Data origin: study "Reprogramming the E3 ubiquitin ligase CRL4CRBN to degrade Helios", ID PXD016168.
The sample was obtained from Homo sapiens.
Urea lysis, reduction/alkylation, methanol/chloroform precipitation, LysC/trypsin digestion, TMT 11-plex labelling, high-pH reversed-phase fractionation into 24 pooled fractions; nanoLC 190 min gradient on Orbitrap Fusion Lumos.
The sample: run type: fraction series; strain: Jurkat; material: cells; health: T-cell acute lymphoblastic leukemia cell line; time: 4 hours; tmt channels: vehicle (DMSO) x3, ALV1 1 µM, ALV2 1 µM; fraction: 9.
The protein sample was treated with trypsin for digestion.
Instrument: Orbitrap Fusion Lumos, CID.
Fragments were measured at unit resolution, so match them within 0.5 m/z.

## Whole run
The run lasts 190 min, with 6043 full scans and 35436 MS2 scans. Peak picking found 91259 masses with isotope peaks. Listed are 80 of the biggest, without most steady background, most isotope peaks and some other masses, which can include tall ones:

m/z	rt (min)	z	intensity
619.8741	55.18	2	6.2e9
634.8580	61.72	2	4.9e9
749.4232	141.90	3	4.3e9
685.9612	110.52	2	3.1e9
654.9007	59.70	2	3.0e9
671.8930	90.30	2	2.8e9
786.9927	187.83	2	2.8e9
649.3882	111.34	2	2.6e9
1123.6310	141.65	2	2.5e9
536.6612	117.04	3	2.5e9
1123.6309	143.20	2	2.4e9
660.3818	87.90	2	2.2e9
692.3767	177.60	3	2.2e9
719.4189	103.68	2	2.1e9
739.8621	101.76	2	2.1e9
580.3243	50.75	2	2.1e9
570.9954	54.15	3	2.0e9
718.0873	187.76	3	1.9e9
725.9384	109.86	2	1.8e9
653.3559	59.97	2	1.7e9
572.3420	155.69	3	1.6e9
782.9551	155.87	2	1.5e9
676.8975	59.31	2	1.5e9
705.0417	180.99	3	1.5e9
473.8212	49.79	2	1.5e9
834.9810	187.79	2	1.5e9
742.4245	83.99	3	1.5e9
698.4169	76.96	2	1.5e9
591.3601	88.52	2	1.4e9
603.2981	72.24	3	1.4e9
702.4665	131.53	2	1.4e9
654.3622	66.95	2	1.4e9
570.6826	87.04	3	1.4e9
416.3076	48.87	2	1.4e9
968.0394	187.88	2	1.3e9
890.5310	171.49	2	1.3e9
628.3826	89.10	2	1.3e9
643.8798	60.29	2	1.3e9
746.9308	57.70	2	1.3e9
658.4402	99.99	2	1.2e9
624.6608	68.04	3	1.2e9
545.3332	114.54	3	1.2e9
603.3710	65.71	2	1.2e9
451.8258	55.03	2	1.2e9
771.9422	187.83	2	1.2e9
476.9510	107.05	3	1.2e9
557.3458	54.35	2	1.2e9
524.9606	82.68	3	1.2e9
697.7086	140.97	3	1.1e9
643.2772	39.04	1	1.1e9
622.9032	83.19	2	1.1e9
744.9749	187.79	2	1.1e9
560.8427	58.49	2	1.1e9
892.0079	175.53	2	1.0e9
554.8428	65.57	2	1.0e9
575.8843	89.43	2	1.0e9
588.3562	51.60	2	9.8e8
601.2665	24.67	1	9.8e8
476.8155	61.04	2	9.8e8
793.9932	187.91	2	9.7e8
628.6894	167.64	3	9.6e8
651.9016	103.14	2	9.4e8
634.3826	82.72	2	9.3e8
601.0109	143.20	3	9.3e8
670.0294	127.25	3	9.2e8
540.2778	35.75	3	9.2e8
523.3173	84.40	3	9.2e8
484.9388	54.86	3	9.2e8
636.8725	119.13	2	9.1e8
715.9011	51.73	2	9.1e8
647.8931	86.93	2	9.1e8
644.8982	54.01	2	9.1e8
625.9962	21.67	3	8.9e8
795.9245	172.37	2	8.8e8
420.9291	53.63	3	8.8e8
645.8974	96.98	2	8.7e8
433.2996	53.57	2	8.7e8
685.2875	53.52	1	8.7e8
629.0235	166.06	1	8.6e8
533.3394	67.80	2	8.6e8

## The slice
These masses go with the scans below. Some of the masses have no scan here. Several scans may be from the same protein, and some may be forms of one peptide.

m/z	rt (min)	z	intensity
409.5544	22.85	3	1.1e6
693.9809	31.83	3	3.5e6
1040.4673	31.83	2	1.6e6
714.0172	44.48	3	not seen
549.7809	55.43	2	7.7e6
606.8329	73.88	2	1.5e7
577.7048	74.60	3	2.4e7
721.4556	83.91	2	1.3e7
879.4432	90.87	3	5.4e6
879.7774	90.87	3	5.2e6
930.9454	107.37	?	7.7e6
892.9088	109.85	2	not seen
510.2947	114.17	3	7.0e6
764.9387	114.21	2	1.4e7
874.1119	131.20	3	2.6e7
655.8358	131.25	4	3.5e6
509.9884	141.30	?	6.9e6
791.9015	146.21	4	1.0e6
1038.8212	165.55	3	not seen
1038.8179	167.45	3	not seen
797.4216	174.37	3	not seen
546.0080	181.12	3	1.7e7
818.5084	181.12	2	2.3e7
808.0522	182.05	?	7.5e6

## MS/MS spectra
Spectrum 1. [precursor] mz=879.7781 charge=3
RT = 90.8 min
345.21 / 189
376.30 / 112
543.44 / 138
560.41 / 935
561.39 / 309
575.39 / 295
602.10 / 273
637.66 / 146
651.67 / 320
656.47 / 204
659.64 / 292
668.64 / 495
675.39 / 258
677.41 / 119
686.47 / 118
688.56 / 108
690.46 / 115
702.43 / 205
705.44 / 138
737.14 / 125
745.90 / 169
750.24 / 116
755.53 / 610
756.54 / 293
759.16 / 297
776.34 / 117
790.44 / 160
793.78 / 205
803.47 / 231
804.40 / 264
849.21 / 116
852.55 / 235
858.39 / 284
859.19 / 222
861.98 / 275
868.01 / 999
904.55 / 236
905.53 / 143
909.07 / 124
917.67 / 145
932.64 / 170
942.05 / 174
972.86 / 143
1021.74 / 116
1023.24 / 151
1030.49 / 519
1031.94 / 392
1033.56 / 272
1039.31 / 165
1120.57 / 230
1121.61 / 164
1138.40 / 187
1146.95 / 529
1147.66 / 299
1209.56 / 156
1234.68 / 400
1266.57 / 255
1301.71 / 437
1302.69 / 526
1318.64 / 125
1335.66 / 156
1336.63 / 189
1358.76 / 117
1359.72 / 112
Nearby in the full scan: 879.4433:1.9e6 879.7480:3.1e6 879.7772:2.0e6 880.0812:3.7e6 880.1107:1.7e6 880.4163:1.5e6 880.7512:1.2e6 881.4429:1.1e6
Peaks accounted for: 376.30 -> y1 +K[+229.1629]; 560.41 -> y3 +PS; 675.39 -> y4 +D; 790.44 -> y5 +D; 904.55 -> y6 +N; 1033.56 -> y7 +E; 1120.57 -> y8 +S; 1335.66 -> y11 +GGT; 668.64 -> y11²⁺; 543.44 -> b3 +[+229.1629]-AEL; 656.47 -> b4 +L; 755.53 -> b5 +V; 1301.71 -> b10; 651.67 -> b10²⁺; 1358.76 -> b11 +G; 759.16 -> b13²⁺ +GT; 1318.64 -> y11-NH3; 932.64 -> y16-H2O²⁺; 561.39 -> y3 isotope; 756.54 -> b5 isotope; 905.53 -> y6 isotope; 1121.61 -> y8 isotope; 1359.72 -> b11 isotope
Assignment: [+229.1629]-AELLVQM[+15.9949]DGVGGTSENDDPSK[+229.1629] as its M+1 isotope (99%)

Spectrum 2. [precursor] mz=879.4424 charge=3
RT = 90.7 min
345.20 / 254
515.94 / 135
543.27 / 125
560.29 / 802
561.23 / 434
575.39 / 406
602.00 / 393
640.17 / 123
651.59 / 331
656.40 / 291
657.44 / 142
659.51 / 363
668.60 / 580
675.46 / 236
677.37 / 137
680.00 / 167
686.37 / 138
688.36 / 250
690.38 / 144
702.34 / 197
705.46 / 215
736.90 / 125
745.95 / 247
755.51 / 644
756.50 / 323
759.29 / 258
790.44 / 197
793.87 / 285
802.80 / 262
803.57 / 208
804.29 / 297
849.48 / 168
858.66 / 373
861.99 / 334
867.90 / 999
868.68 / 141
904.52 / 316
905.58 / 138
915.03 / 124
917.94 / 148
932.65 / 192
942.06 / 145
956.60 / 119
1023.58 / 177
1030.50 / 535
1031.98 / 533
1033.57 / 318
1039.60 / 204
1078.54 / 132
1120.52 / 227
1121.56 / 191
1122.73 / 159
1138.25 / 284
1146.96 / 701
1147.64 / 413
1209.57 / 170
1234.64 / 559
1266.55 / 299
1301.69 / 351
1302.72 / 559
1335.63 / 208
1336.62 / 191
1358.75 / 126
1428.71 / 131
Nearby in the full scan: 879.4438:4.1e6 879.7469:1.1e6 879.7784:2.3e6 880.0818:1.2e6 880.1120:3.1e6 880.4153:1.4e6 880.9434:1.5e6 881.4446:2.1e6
Peaks accounted for: 560.29 -> y3 +PSK[+229.1629]; 675.46 -> y4 +D; 790.44 -> y5 +D; 904.52 -> y6 +N; 1033.57 -> y7 +E; 1120.52 -> y8 +S; 640.17 -> y10²⁺ +GT; 1335.63 -> y11 +G; 668.60 -> y11²⁺; 804.29 -> y14²⁺ +DGV; 543.27 -> b3 +[+229.1629]-AEL; 656.40 -> b4 +L; 755.51 -> b5 +V; 1030.50 -> b7 +QM[+15.9949]; 1301.69 -> b10 +DGV; 651.59 -> b10²⁺; 1358.75 -> b11 +G; 680.00 -> b11²⁺; 759.29 -> b13²⁺ +GT; 802.80 -> b14²⁺ +S; 932.65 -> y16-H2O²⁺; 915.03 -> b16-H2O²⁺; 1078.54 -> b19-H2O²⁺; 657.44 -> b4 isotope; 756.50 -> b5 isotope; 905.58 -> y6 isotope; 1121.56 -> y8 isotope; 1336.62 -> y11 isotope
Assignment: [+229.1629]-AELLVQM[+15.9949]DGVGGTSENDDPSK[+229.1629] (99%)

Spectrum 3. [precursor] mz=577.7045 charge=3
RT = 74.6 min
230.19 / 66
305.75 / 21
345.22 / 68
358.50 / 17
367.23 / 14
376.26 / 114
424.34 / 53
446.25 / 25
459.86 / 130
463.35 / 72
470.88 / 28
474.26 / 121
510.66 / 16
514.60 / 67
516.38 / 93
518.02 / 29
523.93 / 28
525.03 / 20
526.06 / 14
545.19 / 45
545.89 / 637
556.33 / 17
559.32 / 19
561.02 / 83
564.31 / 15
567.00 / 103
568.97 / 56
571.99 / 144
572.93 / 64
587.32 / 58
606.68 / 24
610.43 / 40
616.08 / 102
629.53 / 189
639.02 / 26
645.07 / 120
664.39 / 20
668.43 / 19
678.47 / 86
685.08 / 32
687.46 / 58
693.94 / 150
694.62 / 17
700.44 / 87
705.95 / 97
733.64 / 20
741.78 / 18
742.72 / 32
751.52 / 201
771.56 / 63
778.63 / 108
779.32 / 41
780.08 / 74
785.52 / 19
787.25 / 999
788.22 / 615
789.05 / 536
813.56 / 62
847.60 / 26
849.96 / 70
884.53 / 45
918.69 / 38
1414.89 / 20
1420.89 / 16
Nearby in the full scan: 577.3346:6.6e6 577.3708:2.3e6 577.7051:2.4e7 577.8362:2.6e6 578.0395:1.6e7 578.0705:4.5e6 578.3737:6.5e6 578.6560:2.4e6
Peaks accounted for: 376.26 -> y1 +K[+229.1629]; 733.64 -> y2 +K[+229.1629]; 847.60 -> y3 +N; 424.34 -> y3²⁺; 918.69 -> y4 +A; 459.86 -> y4²⁺; 516.38 -> y5²⁺ +L; 629.53 -> y7²⁺ +IL; 693.94 -> y8²⁺ +E; 345.22 -> b1 +[+229.1629]-D; 474.26 -> b2 +E; 587.32 -> b3 +I; 700.44 -> b4 +L; 813.56 -> b5 +L; 884.53 -> b6 +A; 678.47 -> b8²⁺ +NK[+229.1629]; 685.08 -> y8-H2O²⁺; 446.25 -> a2; 571.99 -> parent-H2O³⁺
Assignment: [+229.1629]-DEILLANK[+229.1629]K[+229.1629] (99%)

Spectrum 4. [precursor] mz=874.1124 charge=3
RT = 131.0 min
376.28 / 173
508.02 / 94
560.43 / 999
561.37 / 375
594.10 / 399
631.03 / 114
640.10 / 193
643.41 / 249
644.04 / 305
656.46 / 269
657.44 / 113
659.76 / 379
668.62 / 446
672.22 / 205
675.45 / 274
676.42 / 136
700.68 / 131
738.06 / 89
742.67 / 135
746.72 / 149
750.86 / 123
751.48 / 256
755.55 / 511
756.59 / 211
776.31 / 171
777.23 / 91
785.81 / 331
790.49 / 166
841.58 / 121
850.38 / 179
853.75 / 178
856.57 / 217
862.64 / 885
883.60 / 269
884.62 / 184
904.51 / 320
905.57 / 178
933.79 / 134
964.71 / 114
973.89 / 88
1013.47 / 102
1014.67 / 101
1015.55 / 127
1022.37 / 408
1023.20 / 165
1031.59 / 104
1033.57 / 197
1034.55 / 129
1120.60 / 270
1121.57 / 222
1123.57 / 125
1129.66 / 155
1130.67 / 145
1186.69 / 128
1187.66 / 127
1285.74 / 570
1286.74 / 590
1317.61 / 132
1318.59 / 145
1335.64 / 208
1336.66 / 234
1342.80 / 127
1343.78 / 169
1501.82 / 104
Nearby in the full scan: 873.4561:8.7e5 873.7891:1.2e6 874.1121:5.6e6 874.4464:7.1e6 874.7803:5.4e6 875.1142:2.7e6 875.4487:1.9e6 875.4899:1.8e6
Against scan 2, the neutral mass is about 15.99 Da lighter. Recurring here: that scan's y4, y5, y6, y7, y8, y10²⁺, y11 and y11²⁺. Moved by the same mass, divided by the ion's charge: scan 2's b10 to 1285.74, b10²⁺ to 643.41, b11 to 1342.80, b11²⁺ to 672.22, b13²⁺ to 750.86.
Peaks accounted for: 376.28 -> y1 +K[+229.1629]; 560.43 -> y3 +PS; 675.45 -> y4 +D; 790.49 -> y5 +D; 904.51 -> y6 +N; 1033.57 -> y7 +E; 1120.60 -> y8 +S; 640.10 -> y10²⁺ +GT; 1335.64 -> y11 +G; 668.62 -> y11²⁺; 746.72 -> y13²⁺ +GV; 933.79 -> y16²⁺ +QMD; 656.46 -> b4; 755.55 -> b5 +V; 883.60 -> b6 +Q; 1129.66 -> b8 +MD; 1186.69 -> b9 +G; 594.10 -> b9²⁺; 1285.74 -> b10 +V; 643.41 -> b10²⁺; 1342.80 -> b11 +G; 672.22 -> b11²⁺; 700.68 -> b12²⁺ +G; 750.86 -> b13²⁺ +T; 1015.55 -> y7-H2O; 631.03 -> y10-H2O²⁺; 1317.61 -> y11-H2O; 785.81 -> b14-H2O²⁺; 964.71 -> b17-H2O²⁺; 1022.37 -> b18-H2O²⁺; 561.37 -> y3 isotope; 676.42 -> y4 isotope; 756.59 -> b5 isotope; 884.62 -> b6 isotope; 905.57 -> y6 isotope; 1034.55 -> y7 isotope; 1121.57 -> y8 isotope
Assignment: [+229.1629]-AELLVQMDGVGGTSENDDPSK[+229.1629] (99%)

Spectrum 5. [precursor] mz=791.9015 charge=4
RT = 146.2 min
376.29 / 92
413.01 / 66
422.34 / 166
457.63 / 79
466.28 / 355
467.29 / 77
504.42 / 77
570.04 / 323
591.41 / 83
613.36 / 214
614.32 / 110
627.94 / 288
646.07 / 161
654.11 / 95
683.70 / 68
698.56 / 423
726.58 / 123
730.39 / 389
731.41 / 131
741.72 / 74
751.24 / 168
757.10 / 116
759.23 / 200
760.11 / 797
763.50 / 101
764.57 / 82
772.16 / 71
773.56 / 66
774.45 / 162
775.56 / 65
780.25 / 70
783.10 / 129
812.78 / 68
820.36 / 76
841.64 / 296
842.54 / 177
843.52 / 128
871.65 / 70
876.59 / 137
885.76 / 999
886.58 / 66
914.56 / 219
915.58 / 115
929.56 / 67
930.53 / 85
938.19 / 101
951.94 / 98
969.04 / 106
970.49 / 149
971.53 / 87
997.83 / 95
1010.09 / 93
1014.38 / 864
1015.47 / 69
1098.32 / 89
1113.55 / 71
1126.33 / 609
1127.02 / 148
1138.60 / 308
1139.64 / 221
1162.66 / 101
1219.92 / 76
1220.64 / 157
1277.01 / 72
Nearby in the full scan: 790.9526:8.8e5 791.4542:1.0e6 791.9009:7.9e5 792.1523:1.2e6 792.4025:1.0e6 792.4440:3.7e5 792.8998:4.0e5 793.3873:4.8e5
Peaks accounted for: 466.28 -> y4; 613.36 -> y5 +F; 726.58 -> y6 +L; 970.49 -> y8 +ED; 1138.60 -> y10 +PA; 570.04 -> y10²⁺; 698.56 -> y12²⁺ +PC[+57.0215]; 1126.33 -> y20²⁺; 751.24 -> y20³⁺; 730.39 -> b6; 914.56 -> b8 +LA; 627.94 -> b11²⁺ +PSR; 885.76 -> b16²⁺; 1014.38 -> b18²⁺ +PC[+57.0215]; 1098.32 -> b20²⁺ +PA; 1162.66 -> b21²⁺ +E; 997.83 -> b27³⁺; 876.59 -> b16-H2O²⁺; 467.29 -> y4 isotope; 614.32 -> y5 isotope; 731.41 -> b6 isotope; 915.58 -> b8 isotope; 971.53 -> y8 isotope; 1139.64 -> y10 isotope
Assignment: [+229.1629]-GSALGDLAPSRPPSFSPC[+57.0215]PAEDLFPGHR (99%)

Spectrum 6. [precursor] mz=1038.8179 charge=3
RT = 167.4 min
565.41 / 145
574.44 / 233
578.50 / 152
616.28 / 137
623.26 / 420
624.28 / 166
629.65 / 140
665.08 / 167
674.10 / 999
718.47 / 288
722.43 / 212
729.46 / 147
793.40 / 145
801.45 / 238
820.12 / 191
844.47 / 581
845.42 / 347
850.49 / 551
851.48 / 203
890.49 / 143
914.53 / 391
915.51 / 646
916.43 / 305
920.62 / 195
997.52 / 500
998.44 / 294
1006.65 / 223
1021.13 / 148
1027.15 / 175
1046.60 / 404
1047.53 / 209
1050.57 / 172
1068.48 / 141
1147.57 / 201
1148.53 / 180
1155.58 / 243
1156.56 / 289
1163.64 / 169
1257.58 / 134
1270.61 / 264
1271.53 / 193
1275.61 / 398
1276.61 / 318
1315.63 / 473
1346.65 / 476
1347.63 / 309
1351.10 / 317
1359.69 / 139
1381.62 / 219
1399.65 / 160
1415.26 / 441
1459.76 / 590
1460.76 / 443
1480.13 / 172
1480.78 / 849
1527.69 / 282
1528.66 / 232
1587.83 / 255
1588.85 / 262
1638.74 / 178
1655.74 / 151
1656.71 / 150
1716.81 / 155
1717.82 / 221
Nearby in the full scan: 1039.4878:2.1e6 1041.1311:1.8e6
Peaks accounted for: 623.26 -> y5; 722.43 -> y6 +V; 793.40 -> y7 +A; 850.49 -> y8 +G; 997.52 -> y9 +F; 1068.48 -> y10 +A; 1155.58 -> y11 +S; 578.50 -> y11²⁺; 1270.61 -> y12 +D; 1527.69 -> y14 +EQ; 1655.74 -> y15 +Q; 920.62 -> y17²⁺ +AL; 616.28 -> b3 +[+229.1629]-QEE; 729.46 -> b4 +L; 844.47 -> b5 +D; 915.51 -> b6 +A; 1046.60 -> b7 +M; 1147.57 -> b8 +T; 574.44 -> b8²⁺; 1275.61 -> b9 +Q; 1346.65 -> b10 +A; 1459.76 -> b11 +L; 1587.83 -> b12 +Q; 1716.81 -> b13 +E; 1351.10 -> b23²⁺; 1480.13 -> b25²⁺ +QM; 1381.62 -> y13-NH3; 1638.74 -> y15-NH3; 1257.58 -> b9-H2O; 1050.57 -> y10-H2O or b17-H2O²⁺; 624.28 -> y5 isotope; 845.42 -> b5 isotope; 851.48 -> y8 isotope; 916.43 -> b6 isotope; 998.44 -> y9 isotope; 1047.53 -> b7 isotope; 1148.53 -> b8 isotope; 1271.53 -> y12 isotope; 1276.61 -> b9 isotope; 1347.63 -> b10 isotope; 1460.76 -> b11 isotope; 1528.66 -> y14 isotope; 1588.85 -> b12 isotope; 1656.71 -> y15 isotope
Assignment: [+229.1629]-QEELDAMTQALQEQDSAFGAVHAQMH (99%)

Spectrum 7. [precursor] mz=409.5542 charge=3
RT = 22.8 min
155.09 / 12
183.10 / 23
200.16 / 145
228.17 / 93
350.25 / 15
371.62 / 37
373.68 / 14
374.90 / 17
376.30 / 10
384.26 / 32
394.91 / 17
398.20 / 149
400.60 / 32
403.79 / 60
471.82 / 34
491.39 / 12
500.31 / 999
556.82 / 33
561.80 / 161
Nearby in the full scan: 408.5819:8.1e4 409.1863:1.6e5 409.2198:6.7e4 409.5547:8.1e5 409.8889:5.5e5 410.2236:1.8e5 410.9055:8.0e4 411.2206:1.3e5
Peaks accounted for: 471.82 -> y5²⁺; 500.31 -> y6²⁺ +G; 556.82 -> y7²⁺ +L; 371.62 -> y7³⁺; 228.17 -> b2 +NL; 200.16 -> a2; 403.79 -> parent-H2O³⁺
Assignment: NLGDQWHK[+229.1629] (99%)

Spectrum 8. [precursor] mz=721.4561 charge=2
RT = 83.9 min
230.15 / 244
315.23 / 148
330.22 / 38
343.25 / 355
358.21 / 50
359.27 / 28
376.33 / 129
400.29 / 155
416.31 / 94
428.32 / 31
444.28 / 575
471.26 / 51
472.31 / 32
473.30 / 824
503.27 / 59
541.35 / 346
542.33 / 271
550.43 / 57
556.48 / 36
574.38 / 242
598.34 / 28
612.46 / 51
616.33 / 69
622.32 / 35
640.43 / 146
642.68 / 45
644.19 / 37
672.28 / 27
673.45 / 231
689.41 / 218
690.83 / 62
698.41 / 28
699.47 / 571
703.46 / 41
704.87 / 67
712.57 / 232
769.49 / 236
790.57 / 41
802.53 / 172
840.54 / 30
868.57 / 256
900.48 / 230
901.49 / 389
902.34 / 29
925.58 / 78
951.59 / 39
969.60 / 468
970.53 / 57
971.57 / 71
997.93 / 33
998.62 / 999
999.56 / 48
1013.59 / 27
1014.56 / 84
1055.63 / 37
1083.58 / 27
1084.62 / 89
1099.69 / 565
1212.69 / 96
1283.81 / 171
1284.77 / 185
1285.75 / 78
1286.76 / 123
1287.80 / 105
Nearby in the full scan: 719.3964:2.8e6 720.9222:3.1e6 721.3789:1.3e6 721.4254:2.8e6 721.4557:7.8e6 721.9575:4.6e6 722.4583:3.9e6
Peaks accounted for: 376.33 -> y1 +K[+229.1629]; 473.30 -> y2 +P; 574.38 -> y3 +T; 673.45 -> y4 +V; 802.53 -> y5 +E; 901.49 -> y6 +V; 998.62 -> y7 +P; 1099.69 -> y8 +T; 550.43 -> y8²⁺; 343.25 -> b1 +[+229.1629]-I; 444.28 -> b2 +T; 541.35 -> b3 +P; 640.43 -> b4 +V; 769.49 -> b5 +E; 868.57 -> b6 +V; 969.60 -> b7 +T; 358.21 -> y1-H2O; 951.59 -> b7-H2O; 315.23 -> a1; 416.31 -> a2; 612.46 -> a4; 840.54 -> a6; 712.57 -> parent-H2O²⁺; 902.34 -> y6 isotope; 970.53 -> b7 isotope; 999.56 -> y7 isotope
Assignment: [+229.1629]-ITPVEVTPK[+229.1629] (99%)

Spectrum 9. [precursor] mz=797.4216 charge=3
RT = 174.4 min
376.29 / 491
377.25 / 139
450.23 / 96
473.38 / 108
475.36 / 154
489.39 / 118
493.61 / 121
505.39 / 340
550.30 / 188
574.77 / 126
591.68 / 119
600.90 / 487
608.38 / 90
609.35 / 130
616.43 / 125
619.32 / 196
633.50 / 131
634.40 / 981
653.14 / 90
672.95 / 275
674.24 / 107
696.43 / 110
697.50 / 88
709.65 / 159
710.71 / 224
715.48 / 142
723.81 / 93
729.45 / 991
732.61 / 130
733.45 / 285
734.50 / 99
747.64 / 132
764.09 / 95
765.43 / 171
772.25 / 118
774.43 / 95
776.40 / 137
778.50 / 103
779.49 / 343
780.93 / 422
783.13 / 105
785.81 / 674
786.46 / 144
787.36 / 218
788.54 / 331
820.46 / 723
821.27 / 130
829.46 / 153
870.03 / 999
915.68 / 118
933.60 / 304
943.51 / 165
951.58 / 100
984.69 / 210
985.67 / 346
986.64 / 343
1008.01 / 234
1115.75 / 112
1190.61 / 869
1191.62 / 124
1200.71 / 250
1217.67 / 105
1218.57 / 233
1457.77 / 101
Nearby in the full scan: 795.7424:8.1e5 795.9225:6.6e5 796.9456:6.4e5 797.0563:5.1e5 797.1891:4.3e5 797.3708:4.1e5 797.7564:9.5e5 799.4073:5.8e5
Peaks accounted for: 376.29 -> y1 +K[+229.1629]; 505.39 -> y2 +E; 634.40 -> y3 +E; 733.45 -> y4 +V; 820.46 -> y5 +S; 933.60 -> y6 +L; 1200.71 -> y9 +PGL; 600.90 -> y9²⁺; 674.24 -> b4; 1190.61 -> b9; 672.95 -> b11²⁺ +PG; 1457.77 -> b12 +L; 729.45 -> b12²⁺; 785.81 -> b13²⁺ +L; 829.46 -> b14²⁺ +S; 943.51 -> b16²⁺ +VE; 1008.01 -> b17²⁺ +E; 715.48 -> y4-H2O; 870.03 -> b15-H2O²⁺; 774.43 -> a6; 377.25 -> y1 isotope; 734.50 -> y4 isotope; 821.27 -> y5 isotope; 1191.62 -> b9 isotope
Assignment: [+229.1629]-ITDDGADC[+57.0215]LPGLLSVEEK[+229.1629] (90%)

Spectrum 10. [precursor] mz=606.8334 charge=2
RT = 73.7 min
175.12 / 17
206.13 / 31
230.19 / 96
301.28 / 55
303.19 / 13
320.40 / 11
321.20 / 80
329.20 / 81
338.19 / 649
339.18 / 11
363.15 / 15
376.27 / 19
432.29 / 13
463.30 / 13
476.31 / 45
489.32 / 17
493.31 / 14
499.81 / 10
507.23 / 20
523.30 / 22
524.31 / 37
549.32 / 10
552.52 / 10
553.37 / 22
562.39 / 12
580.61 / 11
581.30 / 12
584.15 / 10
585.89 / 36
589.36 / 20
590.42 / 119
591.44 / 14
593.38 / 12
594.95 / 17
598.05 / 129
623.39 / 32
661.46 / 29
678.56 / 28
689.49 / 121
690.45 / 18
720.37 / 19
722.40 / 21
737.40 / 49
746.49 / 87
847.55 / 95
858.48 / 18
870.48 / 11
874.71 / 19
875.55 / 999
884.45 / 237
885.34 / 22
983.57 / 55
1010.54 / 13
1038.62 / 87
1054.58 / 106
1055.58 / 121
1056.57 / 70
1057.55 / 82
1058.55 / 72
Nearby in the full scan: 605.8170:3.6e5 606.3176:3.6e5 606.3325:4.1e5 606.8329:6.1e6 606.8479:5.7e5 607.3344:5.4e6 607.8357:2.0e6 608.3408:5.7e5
Peaks accounted for: 338.19 -> y2 +YR; 524.31 -> y4 +GE; 623.39 -> y5 +V; 737.40 -> y6 +N; 884.45 -> y7 +F; 329.20 -> b1 +[+229.1629]-V; 476.31 -> b2 +F; 590.42 -> b3 +N; 689.49 -> b4 +V; 746.49 -> b5 +G; 875.55 -> b6 +E; 1038.62 -> b7 +Y; 321.20 -> y2-NH3; 301.28 -> a1; 661.46 -> a4; 847.55 -> a6; 598.05 -> parent-H2O²⁺; 591.44 -> b3 isotope; 690.45 -> b4 isotope; 885.34 -> y7 isotope
Assignment: [+229.1629]-VFNVGEYR (99%)

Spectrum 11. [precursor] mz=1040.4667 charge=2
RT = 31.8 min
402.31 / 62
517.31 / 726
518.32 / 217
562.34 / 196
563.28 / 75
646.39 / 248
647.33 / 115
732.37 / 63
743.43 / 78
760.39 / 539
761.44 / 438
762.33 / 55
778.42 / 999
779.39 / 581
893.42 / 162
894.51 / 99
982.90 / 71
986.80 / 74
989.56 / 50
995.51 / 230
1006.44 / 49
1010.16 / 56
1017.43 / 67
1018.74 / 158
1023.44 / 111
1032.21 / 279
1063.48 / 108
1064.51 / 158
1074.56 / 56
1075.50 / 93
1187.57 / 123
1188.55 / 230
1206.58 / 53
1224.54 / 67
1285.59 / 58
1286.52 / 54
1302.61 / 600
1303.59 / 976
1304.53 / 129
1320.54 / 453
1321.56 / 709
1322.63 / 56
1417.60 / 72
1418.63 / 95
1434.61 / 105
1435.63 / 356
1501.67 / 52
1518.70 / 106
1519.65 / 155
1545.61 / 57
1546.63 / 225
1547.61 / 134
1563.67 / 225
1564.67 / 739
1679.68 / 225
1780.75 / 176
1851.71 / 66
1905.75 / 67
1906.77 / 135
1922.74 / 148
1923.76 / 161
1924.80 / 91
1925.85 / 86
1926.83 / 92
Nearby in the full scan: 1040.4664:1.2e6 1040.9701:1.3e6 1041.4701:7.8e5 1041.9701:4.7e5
Peaks accounted for: 562.34 -> y4; 778.42 -> y6 +SE; 893.42 -> y7 +D; 1006.44 -> y8 +I; 1063.48 -> y9 +G; 1320.54 -> y11 +PC[+57.0215]; 1434.61 -> y12 +N; 1563.67 -> y13 +E; 517.31 -> b3 +[+229.1629]-ATD; 646.39 -> b4 +E; 760.39 -> b5 +N; 1017.43 -> b7 +PC[+57.0215]; 1074.56 -> b8 +G; 1187.57 -> b9 +I; 1302.61 -> b10 +D; 1518.70 -> b12 +SE; 1905.75 -> b15 +C[+57.0215]IN; 1206.58 -> y10-NH3; 1303.59 -> y11-NH3; 1417.60 -> y12-NH3; 1545.61 -> y13-H2O; 1546.63 -> y13-NH3; 743.43 -> b5-NH3; 1285.59 -> b10-NH3; 1501.67 -> b12-NH3; 732.37 -> a5; 518.32 -> b3 isotope; 563.28 -> y4 isotope; 647.33 -> b4 isotope; 779.39 -> y6 isotope; 894.51 -> y7 isotope; 1286.52 -> b10-NH3 isotope; 1304.53 -> y11-NH3 isotope; 1547.61 -> y13-NH3 isotope
Assignment: [+229.1629]-ATDENPC[+57.0215]GIDSEC[+57.0215]INR (99%)

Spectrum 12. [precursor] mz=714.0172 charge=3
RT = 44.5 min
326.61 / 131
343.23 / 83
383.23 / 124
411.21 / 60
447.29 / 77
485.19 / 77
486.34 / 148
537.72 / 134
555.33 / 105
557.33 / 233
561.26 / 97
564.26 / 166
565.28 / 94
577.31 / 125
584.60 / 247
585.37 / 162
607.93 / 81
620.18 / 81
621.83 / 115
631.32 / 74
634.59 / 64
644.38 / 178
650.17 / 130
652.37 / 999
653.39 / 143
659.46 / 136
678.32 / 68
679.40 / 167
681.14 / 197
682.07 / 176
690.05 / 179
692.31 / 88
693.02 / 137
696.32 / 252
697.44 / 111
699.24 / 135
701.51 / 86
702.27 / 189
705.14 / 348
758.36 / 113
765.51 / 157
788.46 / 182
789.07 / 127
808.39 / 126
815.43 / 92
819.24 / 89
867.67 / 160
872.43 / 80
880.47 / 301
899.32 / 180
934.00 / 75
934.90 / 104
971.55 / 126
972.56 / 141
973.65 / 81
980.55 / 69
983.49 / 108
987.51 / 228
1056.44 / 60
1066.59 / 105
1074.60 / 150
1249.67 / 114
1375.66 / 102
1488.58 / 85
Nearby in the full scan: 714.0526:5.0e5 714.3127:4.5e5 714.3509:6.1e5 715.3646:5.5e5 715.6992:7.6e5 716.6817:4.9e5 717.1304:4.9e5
Peaks accounted for: 411.21 -> y3 +HVR; 555.33 -> y5 +GS; 652.37 -> y6 +P; 765.51 -> y7 +L; 383.23 -> y7²⁺; 880.47 -> y8 +D; 1066.59 -> y9 +W; 577.31 -> y10²⁺ +S; 692.31 -> y13²⁺ +GGN[+0.9840]; 486.34 -> b4; 557.33 -> b5 +A; 644.38 -> b6 +S; 701.51 -> b7 +G; 758.36 -> b8 +G; 815.43 -> b9 +G; 872.43 -> b10 +G; 987.51 -> b11 +N[+0.9840]; 1074.60 -> b12 +S; 537.72 -> b12²⁺; 1375.66 -> b14 +WD; 1488.58 -> b15 +L; 934.00 -> b19²⁺; 983.49 -> b20²⁺ +V; 485.19 -> b11-H2O²⁺; 1056.44 -> b12-H2O; 621.83 -> b13-H2O²⁺; 679.40 -> b14-H2O²⁺; 653.39 -> y6 isotope
Assignment: [+229.1629]-AGGAASGGGGN[+0.9840]SWDLPGSHVR (99%)

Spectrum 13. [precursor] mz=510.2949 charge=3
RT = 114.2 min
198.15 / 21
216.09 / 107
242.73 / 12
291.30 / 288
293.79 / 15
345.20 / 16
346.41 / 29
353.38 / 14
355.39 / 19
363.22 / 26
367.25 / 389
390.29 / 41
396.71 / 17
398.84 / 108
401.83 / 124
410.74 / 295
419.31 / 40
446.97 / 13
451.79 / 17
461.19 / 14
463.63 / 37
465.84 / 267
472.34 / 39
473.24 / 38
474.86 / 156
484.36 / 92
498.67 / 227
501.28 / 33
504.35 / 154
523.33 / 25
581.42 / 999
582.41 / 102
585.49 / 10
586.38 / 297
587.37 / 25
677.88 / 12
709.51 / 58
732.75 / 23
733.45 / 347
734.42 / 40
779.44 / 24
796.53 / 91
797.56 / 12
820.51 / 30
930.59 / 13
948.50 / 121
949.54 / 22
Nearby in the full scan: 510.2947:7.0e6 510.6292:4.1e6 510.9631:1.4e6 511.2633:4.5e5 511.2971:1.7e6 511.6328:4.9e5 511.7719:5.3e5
Peaks accounted for: 484.36 -> y4; 581.42 -> y5 +P; 291.30 -> y5²⁺; 709.51 -> y6 +Q; 796.53 -> y7 +S; 398.84 -> y7²⁺; 472.34 -> y8²⁺ +F; 345.20 -> b1 +[+229.1629]-D; 586.38 -> b3 +QL; 733.45 -> b4 +F; 367.25 -> b4²⁺; 820.51 -> b5 +S; 410.74 -> b5²⁺; 948.50 -> b6 +Q; 474.86 -> b6²⁺; 523.33 -> b7²⁺ +P; 779.44 -> y7-NH3; 401.83 -> b5-H2O²⁺; 465.84 -> b6-H2O²⁺; 504.35 -> parent-H2O³⁺; 582.41 -> y5 isotope; 587.37 -> b3 isotope; 734.42 -> b4 isotope; 797.56 -> y7 isotope; 949.54 -> b6 isotope
Assignment: [+229.1629]-DQLFSQPPVLR (99%)

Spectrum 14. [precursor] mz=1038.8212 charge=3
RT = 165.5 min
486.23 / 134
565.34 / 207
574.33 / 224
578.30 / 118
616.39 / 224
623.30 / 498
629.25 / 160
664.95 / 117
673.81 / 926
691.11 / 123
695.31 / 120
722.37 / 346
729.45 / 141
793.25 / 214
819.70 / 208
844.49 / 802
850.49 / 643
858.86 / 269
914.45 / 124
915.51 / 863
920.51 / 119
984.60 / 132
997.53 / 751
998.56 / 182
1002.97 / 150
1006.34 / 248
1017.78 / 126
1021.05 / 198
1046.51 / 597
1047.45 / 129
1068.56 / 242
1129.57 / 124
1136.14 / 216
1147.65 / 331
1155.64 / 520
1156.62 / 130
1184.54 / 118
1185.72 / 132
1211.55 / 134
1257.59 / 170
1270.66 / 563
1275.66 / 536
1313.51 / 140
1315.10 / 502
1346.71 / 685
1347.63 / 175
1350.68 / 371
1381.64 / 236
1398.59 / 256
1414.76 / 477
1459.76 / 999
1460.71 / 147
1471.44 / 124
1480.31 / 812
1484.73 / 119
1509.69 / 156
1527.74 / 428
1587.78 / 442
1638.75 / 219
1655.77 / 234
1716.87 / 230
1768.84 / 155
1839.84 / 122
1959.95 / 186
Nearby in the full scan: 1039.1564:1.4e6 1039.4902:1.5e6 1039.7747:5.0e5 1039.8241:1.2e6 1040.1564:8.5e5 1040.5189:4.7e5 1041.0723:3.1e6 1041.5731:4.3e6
The same precursor as scan 6, but 2 min earlier. The peaks in common include scan 6's y9, y10, y11, y11²⁺, y12, y14, y15 and y17²⁺.
Peaks accounted for: 486.23 -> y4; 623.30 -> y5 +H; 722.37 -> y6 +V; 850.49 -> y8 +GA; 997.53 -> y9 +F; 1068.56 -> y10 +A; 1155.64 -> y11 +S; 578.30 -> y11²⁺; 1270.66 -> y12 +D; 1398.59 -> y13 +Q; 1527.74 -> y14 +E; 1655.77 -> y15 +Q; 1768.84 -> y16 +L; 1839.84 -> y17 +A; 920.51 -> y17²⁺; 984.60 -> y18²⁺ +Q; 1136.14 -> y21²⁺ +AMT; 616.39 -> b3 +[+229.1629]-QEE; 729.45 -> b4 +L; 844.49 -> b5 +D; 915.51 -> b6 +A; 1046.51 -> b7 +M; 1147.65 -> b8 +T; 574.33 -> b8²⁺; 1275.66 -> b9 +Q; 1346.71 -> b10 +A; 1459.76 -> b11 +L; 1587.78 -> b12 +Q; 1716.87 -> b13 +E; 858.86 -> b13²⁺; 1959.95 -> b15 +QD; 1350.68 -> b23²⁺; 1414.76 -> b24²⁺ +Q; 1480.31 -> b25²⁺ +M; 1381.64 -> y13-NH3; 1509.69 -> y14-H2O; 1638.75 -> y15-NH3; 1184.54 -> y22-H2O²⁺; 1129.57 -> b8-H2O; 1257.59 -> b9-H2O; 1471.44 -> b25-H2O²⁺; 998.56 -> y9 isotope; 1047.45 -> b7 isotope; 1156.62 -> y11 isotope; 1347.63 -> b10 isotope; 1460.71 -> b11 isotope
Assignment: [+229.1629]-QEELDAMTQALQEQDSAFGAVHAQMH (99%)

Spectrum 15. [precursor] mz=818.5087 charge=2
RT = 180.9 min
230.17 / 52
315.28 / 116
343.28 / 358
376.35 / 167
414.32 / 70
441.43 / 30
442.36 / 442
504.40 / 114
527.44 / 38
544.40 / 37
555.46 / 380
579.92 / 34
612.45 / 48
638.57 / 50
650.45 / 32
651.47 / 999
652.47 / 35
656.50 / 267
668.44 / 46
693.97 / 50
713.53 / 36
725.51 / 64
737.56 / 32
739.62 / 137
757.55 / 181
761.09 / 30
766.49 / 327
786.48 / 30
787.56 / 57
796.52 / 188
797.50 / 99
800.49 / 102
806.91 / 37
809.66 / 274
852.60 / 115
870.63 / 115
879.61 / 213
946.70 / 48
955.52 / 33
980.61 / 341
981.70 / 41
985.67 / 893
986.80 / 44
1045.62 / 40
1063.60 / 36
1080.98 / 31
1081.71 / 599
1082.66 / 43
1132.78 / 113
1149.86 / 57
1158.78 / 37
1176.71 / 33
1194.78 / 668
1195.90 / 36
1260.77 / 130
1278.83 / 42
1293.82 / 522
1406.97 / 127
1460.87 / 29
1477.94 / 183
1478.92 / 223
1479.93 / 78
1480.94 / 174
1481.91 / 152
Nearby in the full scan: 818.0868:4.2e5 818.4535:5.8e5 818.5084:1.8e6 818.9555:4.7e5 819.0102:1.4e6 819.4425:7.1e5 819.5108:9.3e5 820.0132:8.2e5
Peaks accounted for: 376.35 -> y1 +K[+229.1629]; 504.40 -> y2 +Q; 651.47 -> y3 +F; 766.49 -> y4 +D; 879.61 -> y5 +L; 980.61 -> y6 +T; 1081.71 -> y7 +T; 1194.78 -> y8 +L; 1293.82 -> y9 +V; 343.28 -> b1 +[+229.1629]-L; 442.36 -> b2 +V; 555.46 -> b3 +L; 656.50 -> b4 +T; 757.55 -> b5 +T; 870.63 -> b6 +L; 985.67 -> b7 +D; 1132.78 -> b8 +F; 1260.77 -> b9 +Q; 1063.60 -> y7-H2O; 1176.71 -> y8-H2O; 739.62 -> b5-H2O; 852.60 -> b6-H2O; 315.28 -> a1; 414.32 -> a2; 527.44 -> a3; 809.66 -> parent-H2O²⁺; 652.47 -> y3 isotope; 981.70 -> y6 isotope; 986.80 -> b7 isotope; 1082.66 -> y7 isotope; 1195.90 -> y8 isotope
Assignment: [+229.1629]-LVLTTLDFQK[+229.1629] (99%)

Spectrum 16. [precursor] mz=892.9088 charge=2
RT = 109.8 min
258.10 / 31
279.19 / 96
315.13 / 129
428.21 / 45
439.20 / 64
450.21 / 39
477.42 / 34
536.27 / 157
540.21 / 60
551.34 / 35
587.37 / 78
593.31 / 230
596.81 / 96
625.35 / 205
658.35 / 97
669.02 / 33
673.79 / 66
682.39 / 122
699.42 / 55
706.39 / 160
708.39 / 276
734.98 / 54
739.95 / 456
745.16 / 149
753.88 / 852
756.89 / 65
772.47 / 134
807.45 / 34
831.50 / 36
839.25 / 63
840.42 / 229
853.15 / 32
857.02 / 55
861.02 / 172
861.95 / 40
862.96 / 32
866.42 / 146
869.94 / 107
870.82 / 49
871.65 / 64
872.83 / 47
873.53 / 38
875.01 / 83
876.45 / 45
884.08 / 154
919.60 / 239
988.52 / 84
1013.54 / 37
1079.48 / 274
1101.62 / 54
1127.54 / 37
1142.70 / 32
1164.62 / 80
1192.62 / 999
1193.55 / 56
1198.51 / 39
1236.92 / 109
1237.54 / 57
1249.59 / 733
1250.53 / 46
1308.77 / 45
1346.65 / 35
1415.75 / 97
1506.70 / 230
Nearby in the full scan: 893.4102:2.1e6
Peaks accounted for: 279.19 -> y2 +PY; 439.20 -> y3 +C[+57.0215]; 536.27 -> y4 +P; 593.31 -> y5 +G; 706.39 -> y6 +L; 866.42 -> y7 +C[+57.0215]; 1013.54 -> y8 +F; 1127.54 -> y9 +N; 1198.51 -> y10 +A; 450.21 -> b2 +[+229.1629]-GY; 587.37 -> b3 +H; 658.35 -> b4 +A; 772.47 -> b5 +N; 919.60 -> b6 +F; 1079.48 -> b7 +C[+57.0215]; 1192.62 -> b8 +L; 596.81 -> b8²⁺; 1249.59 -> b9 +G; 625.35 -> b9²⁺; 1346.65 -> b10 +P; 1506.70 -> b11 +C[+57.0215]; 753.88 -> b11²⁺; 1164.62 -> a8; 884.08 -> parent-H2O²⁺; 1193.55 -> b8 isotope; 1250.53 -> b9 isotope
Assignment: [+229.1629]-GYHANFC[+57.0215]LGPC[+57.0215]PY (99%)

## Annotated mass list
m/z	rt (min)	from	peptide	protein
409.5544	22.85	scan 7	NLGDQWHK[+229.1629]	RPIA
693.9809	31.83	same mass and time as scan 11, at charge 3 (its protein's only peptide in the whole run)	[+229.1629]-ATDENPC[+57.0215]GIDSEC[+57.0215]INR	NSD1 (rests on one peptide)
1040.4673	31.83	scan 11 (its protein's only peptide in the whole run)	[+229.1629]-ATDENPC[+57.0215]GIDSEC[+57.0215]INR	NSD1 (rests on one peptide)
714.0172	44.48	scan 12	[+229.1629]-AGGAASGGGGN[+0.9840]SWDLPGSHVR	RPIA
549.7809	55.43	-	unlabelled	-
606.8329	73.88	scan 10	[+229.1629]-VFNVGEYR	PFKFB3
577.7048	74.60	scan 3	[+229.1629]-DEILLANK[+229.1629]K[+229.1629]	ALDH18A1
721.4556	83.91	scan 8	[+229.1629]-ITPVEVTPK[+229.1629]	PEX1
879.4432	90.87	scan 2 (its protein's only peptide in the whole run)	[+229.1629]-AELLVQM[+15.9949]DGVGGTSENDDPSK[+229.1629]	KATNA1 (rests on one peptide)
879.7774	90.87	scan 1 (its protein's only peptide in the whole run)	[+229.1629]-AELLVQM[+15.9949]DGVGGTSENDDPSK[+229.1629] as its M+1 isotope	KATNA1 (rests on one peptide)
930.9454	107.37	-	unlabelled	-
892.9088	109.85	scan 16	[+229.1629]-GYHANFC[+57.0215]LGPC[+57.0215]PY	TGFB1
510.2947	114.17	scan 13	[+229.1629]-DQLFSQPPVLR	PEX1
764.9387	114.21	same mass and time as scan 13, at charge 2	[+229.1629]-DQLFSQPPVLR	PEX1
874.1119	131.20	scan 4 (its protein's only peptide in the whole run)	[+229.1629]-AELLVQMDGVGGTSENDDPSK[+229.1629]	KATNA1 (rests on one peptide)
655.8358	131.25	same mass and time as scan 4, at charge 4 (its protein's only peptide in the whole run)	[+229.1629]-AELLVQMDGVGGTSENDDPSK[+229.1629]	KATNA1 (rests on one peptide)
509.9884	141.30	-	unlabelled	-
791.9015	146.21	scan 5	[+229.1629]-GSALGDLAPSRPPSFSPC[+57.0215]PAEDLFPGHR	LRCH4
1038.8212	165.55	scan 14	[+229.1629]-QEELDAMTQALQEQDSAFGAVHAQMH	PML
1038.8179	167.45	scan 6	[+229.1629]-QEELDAMTQALQEQDSAFGAVHAQMH	PML
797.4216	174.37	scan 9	[+229.1629]-ITDDGADC[+57.0215]LPGLLSVEEK[+229.1629]	TRMT13
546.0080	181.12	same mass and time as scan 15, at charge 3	[+229.1629]-LVLTTLDFQK[+229.1629]	PEX1
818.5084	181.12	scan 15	[+229.1629]-LVLTTLDFQK[+229.1629]	PEX1
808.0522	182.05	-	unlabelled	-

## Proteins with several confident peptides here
- Scans 7 and 12: 2 peptides of Ribose-5-phosphate isomerase (RPIA, P49247). These scans cover residues 22-42 and 204-211 of its 311 residues.
- Scans 8, 13 and 15: 3 peptides of Peroxisomal ATPase PEX1 (PEX1, O43933). These scans cover residues 432-440, 807-816 and 1168-1178 of its 1283 residues.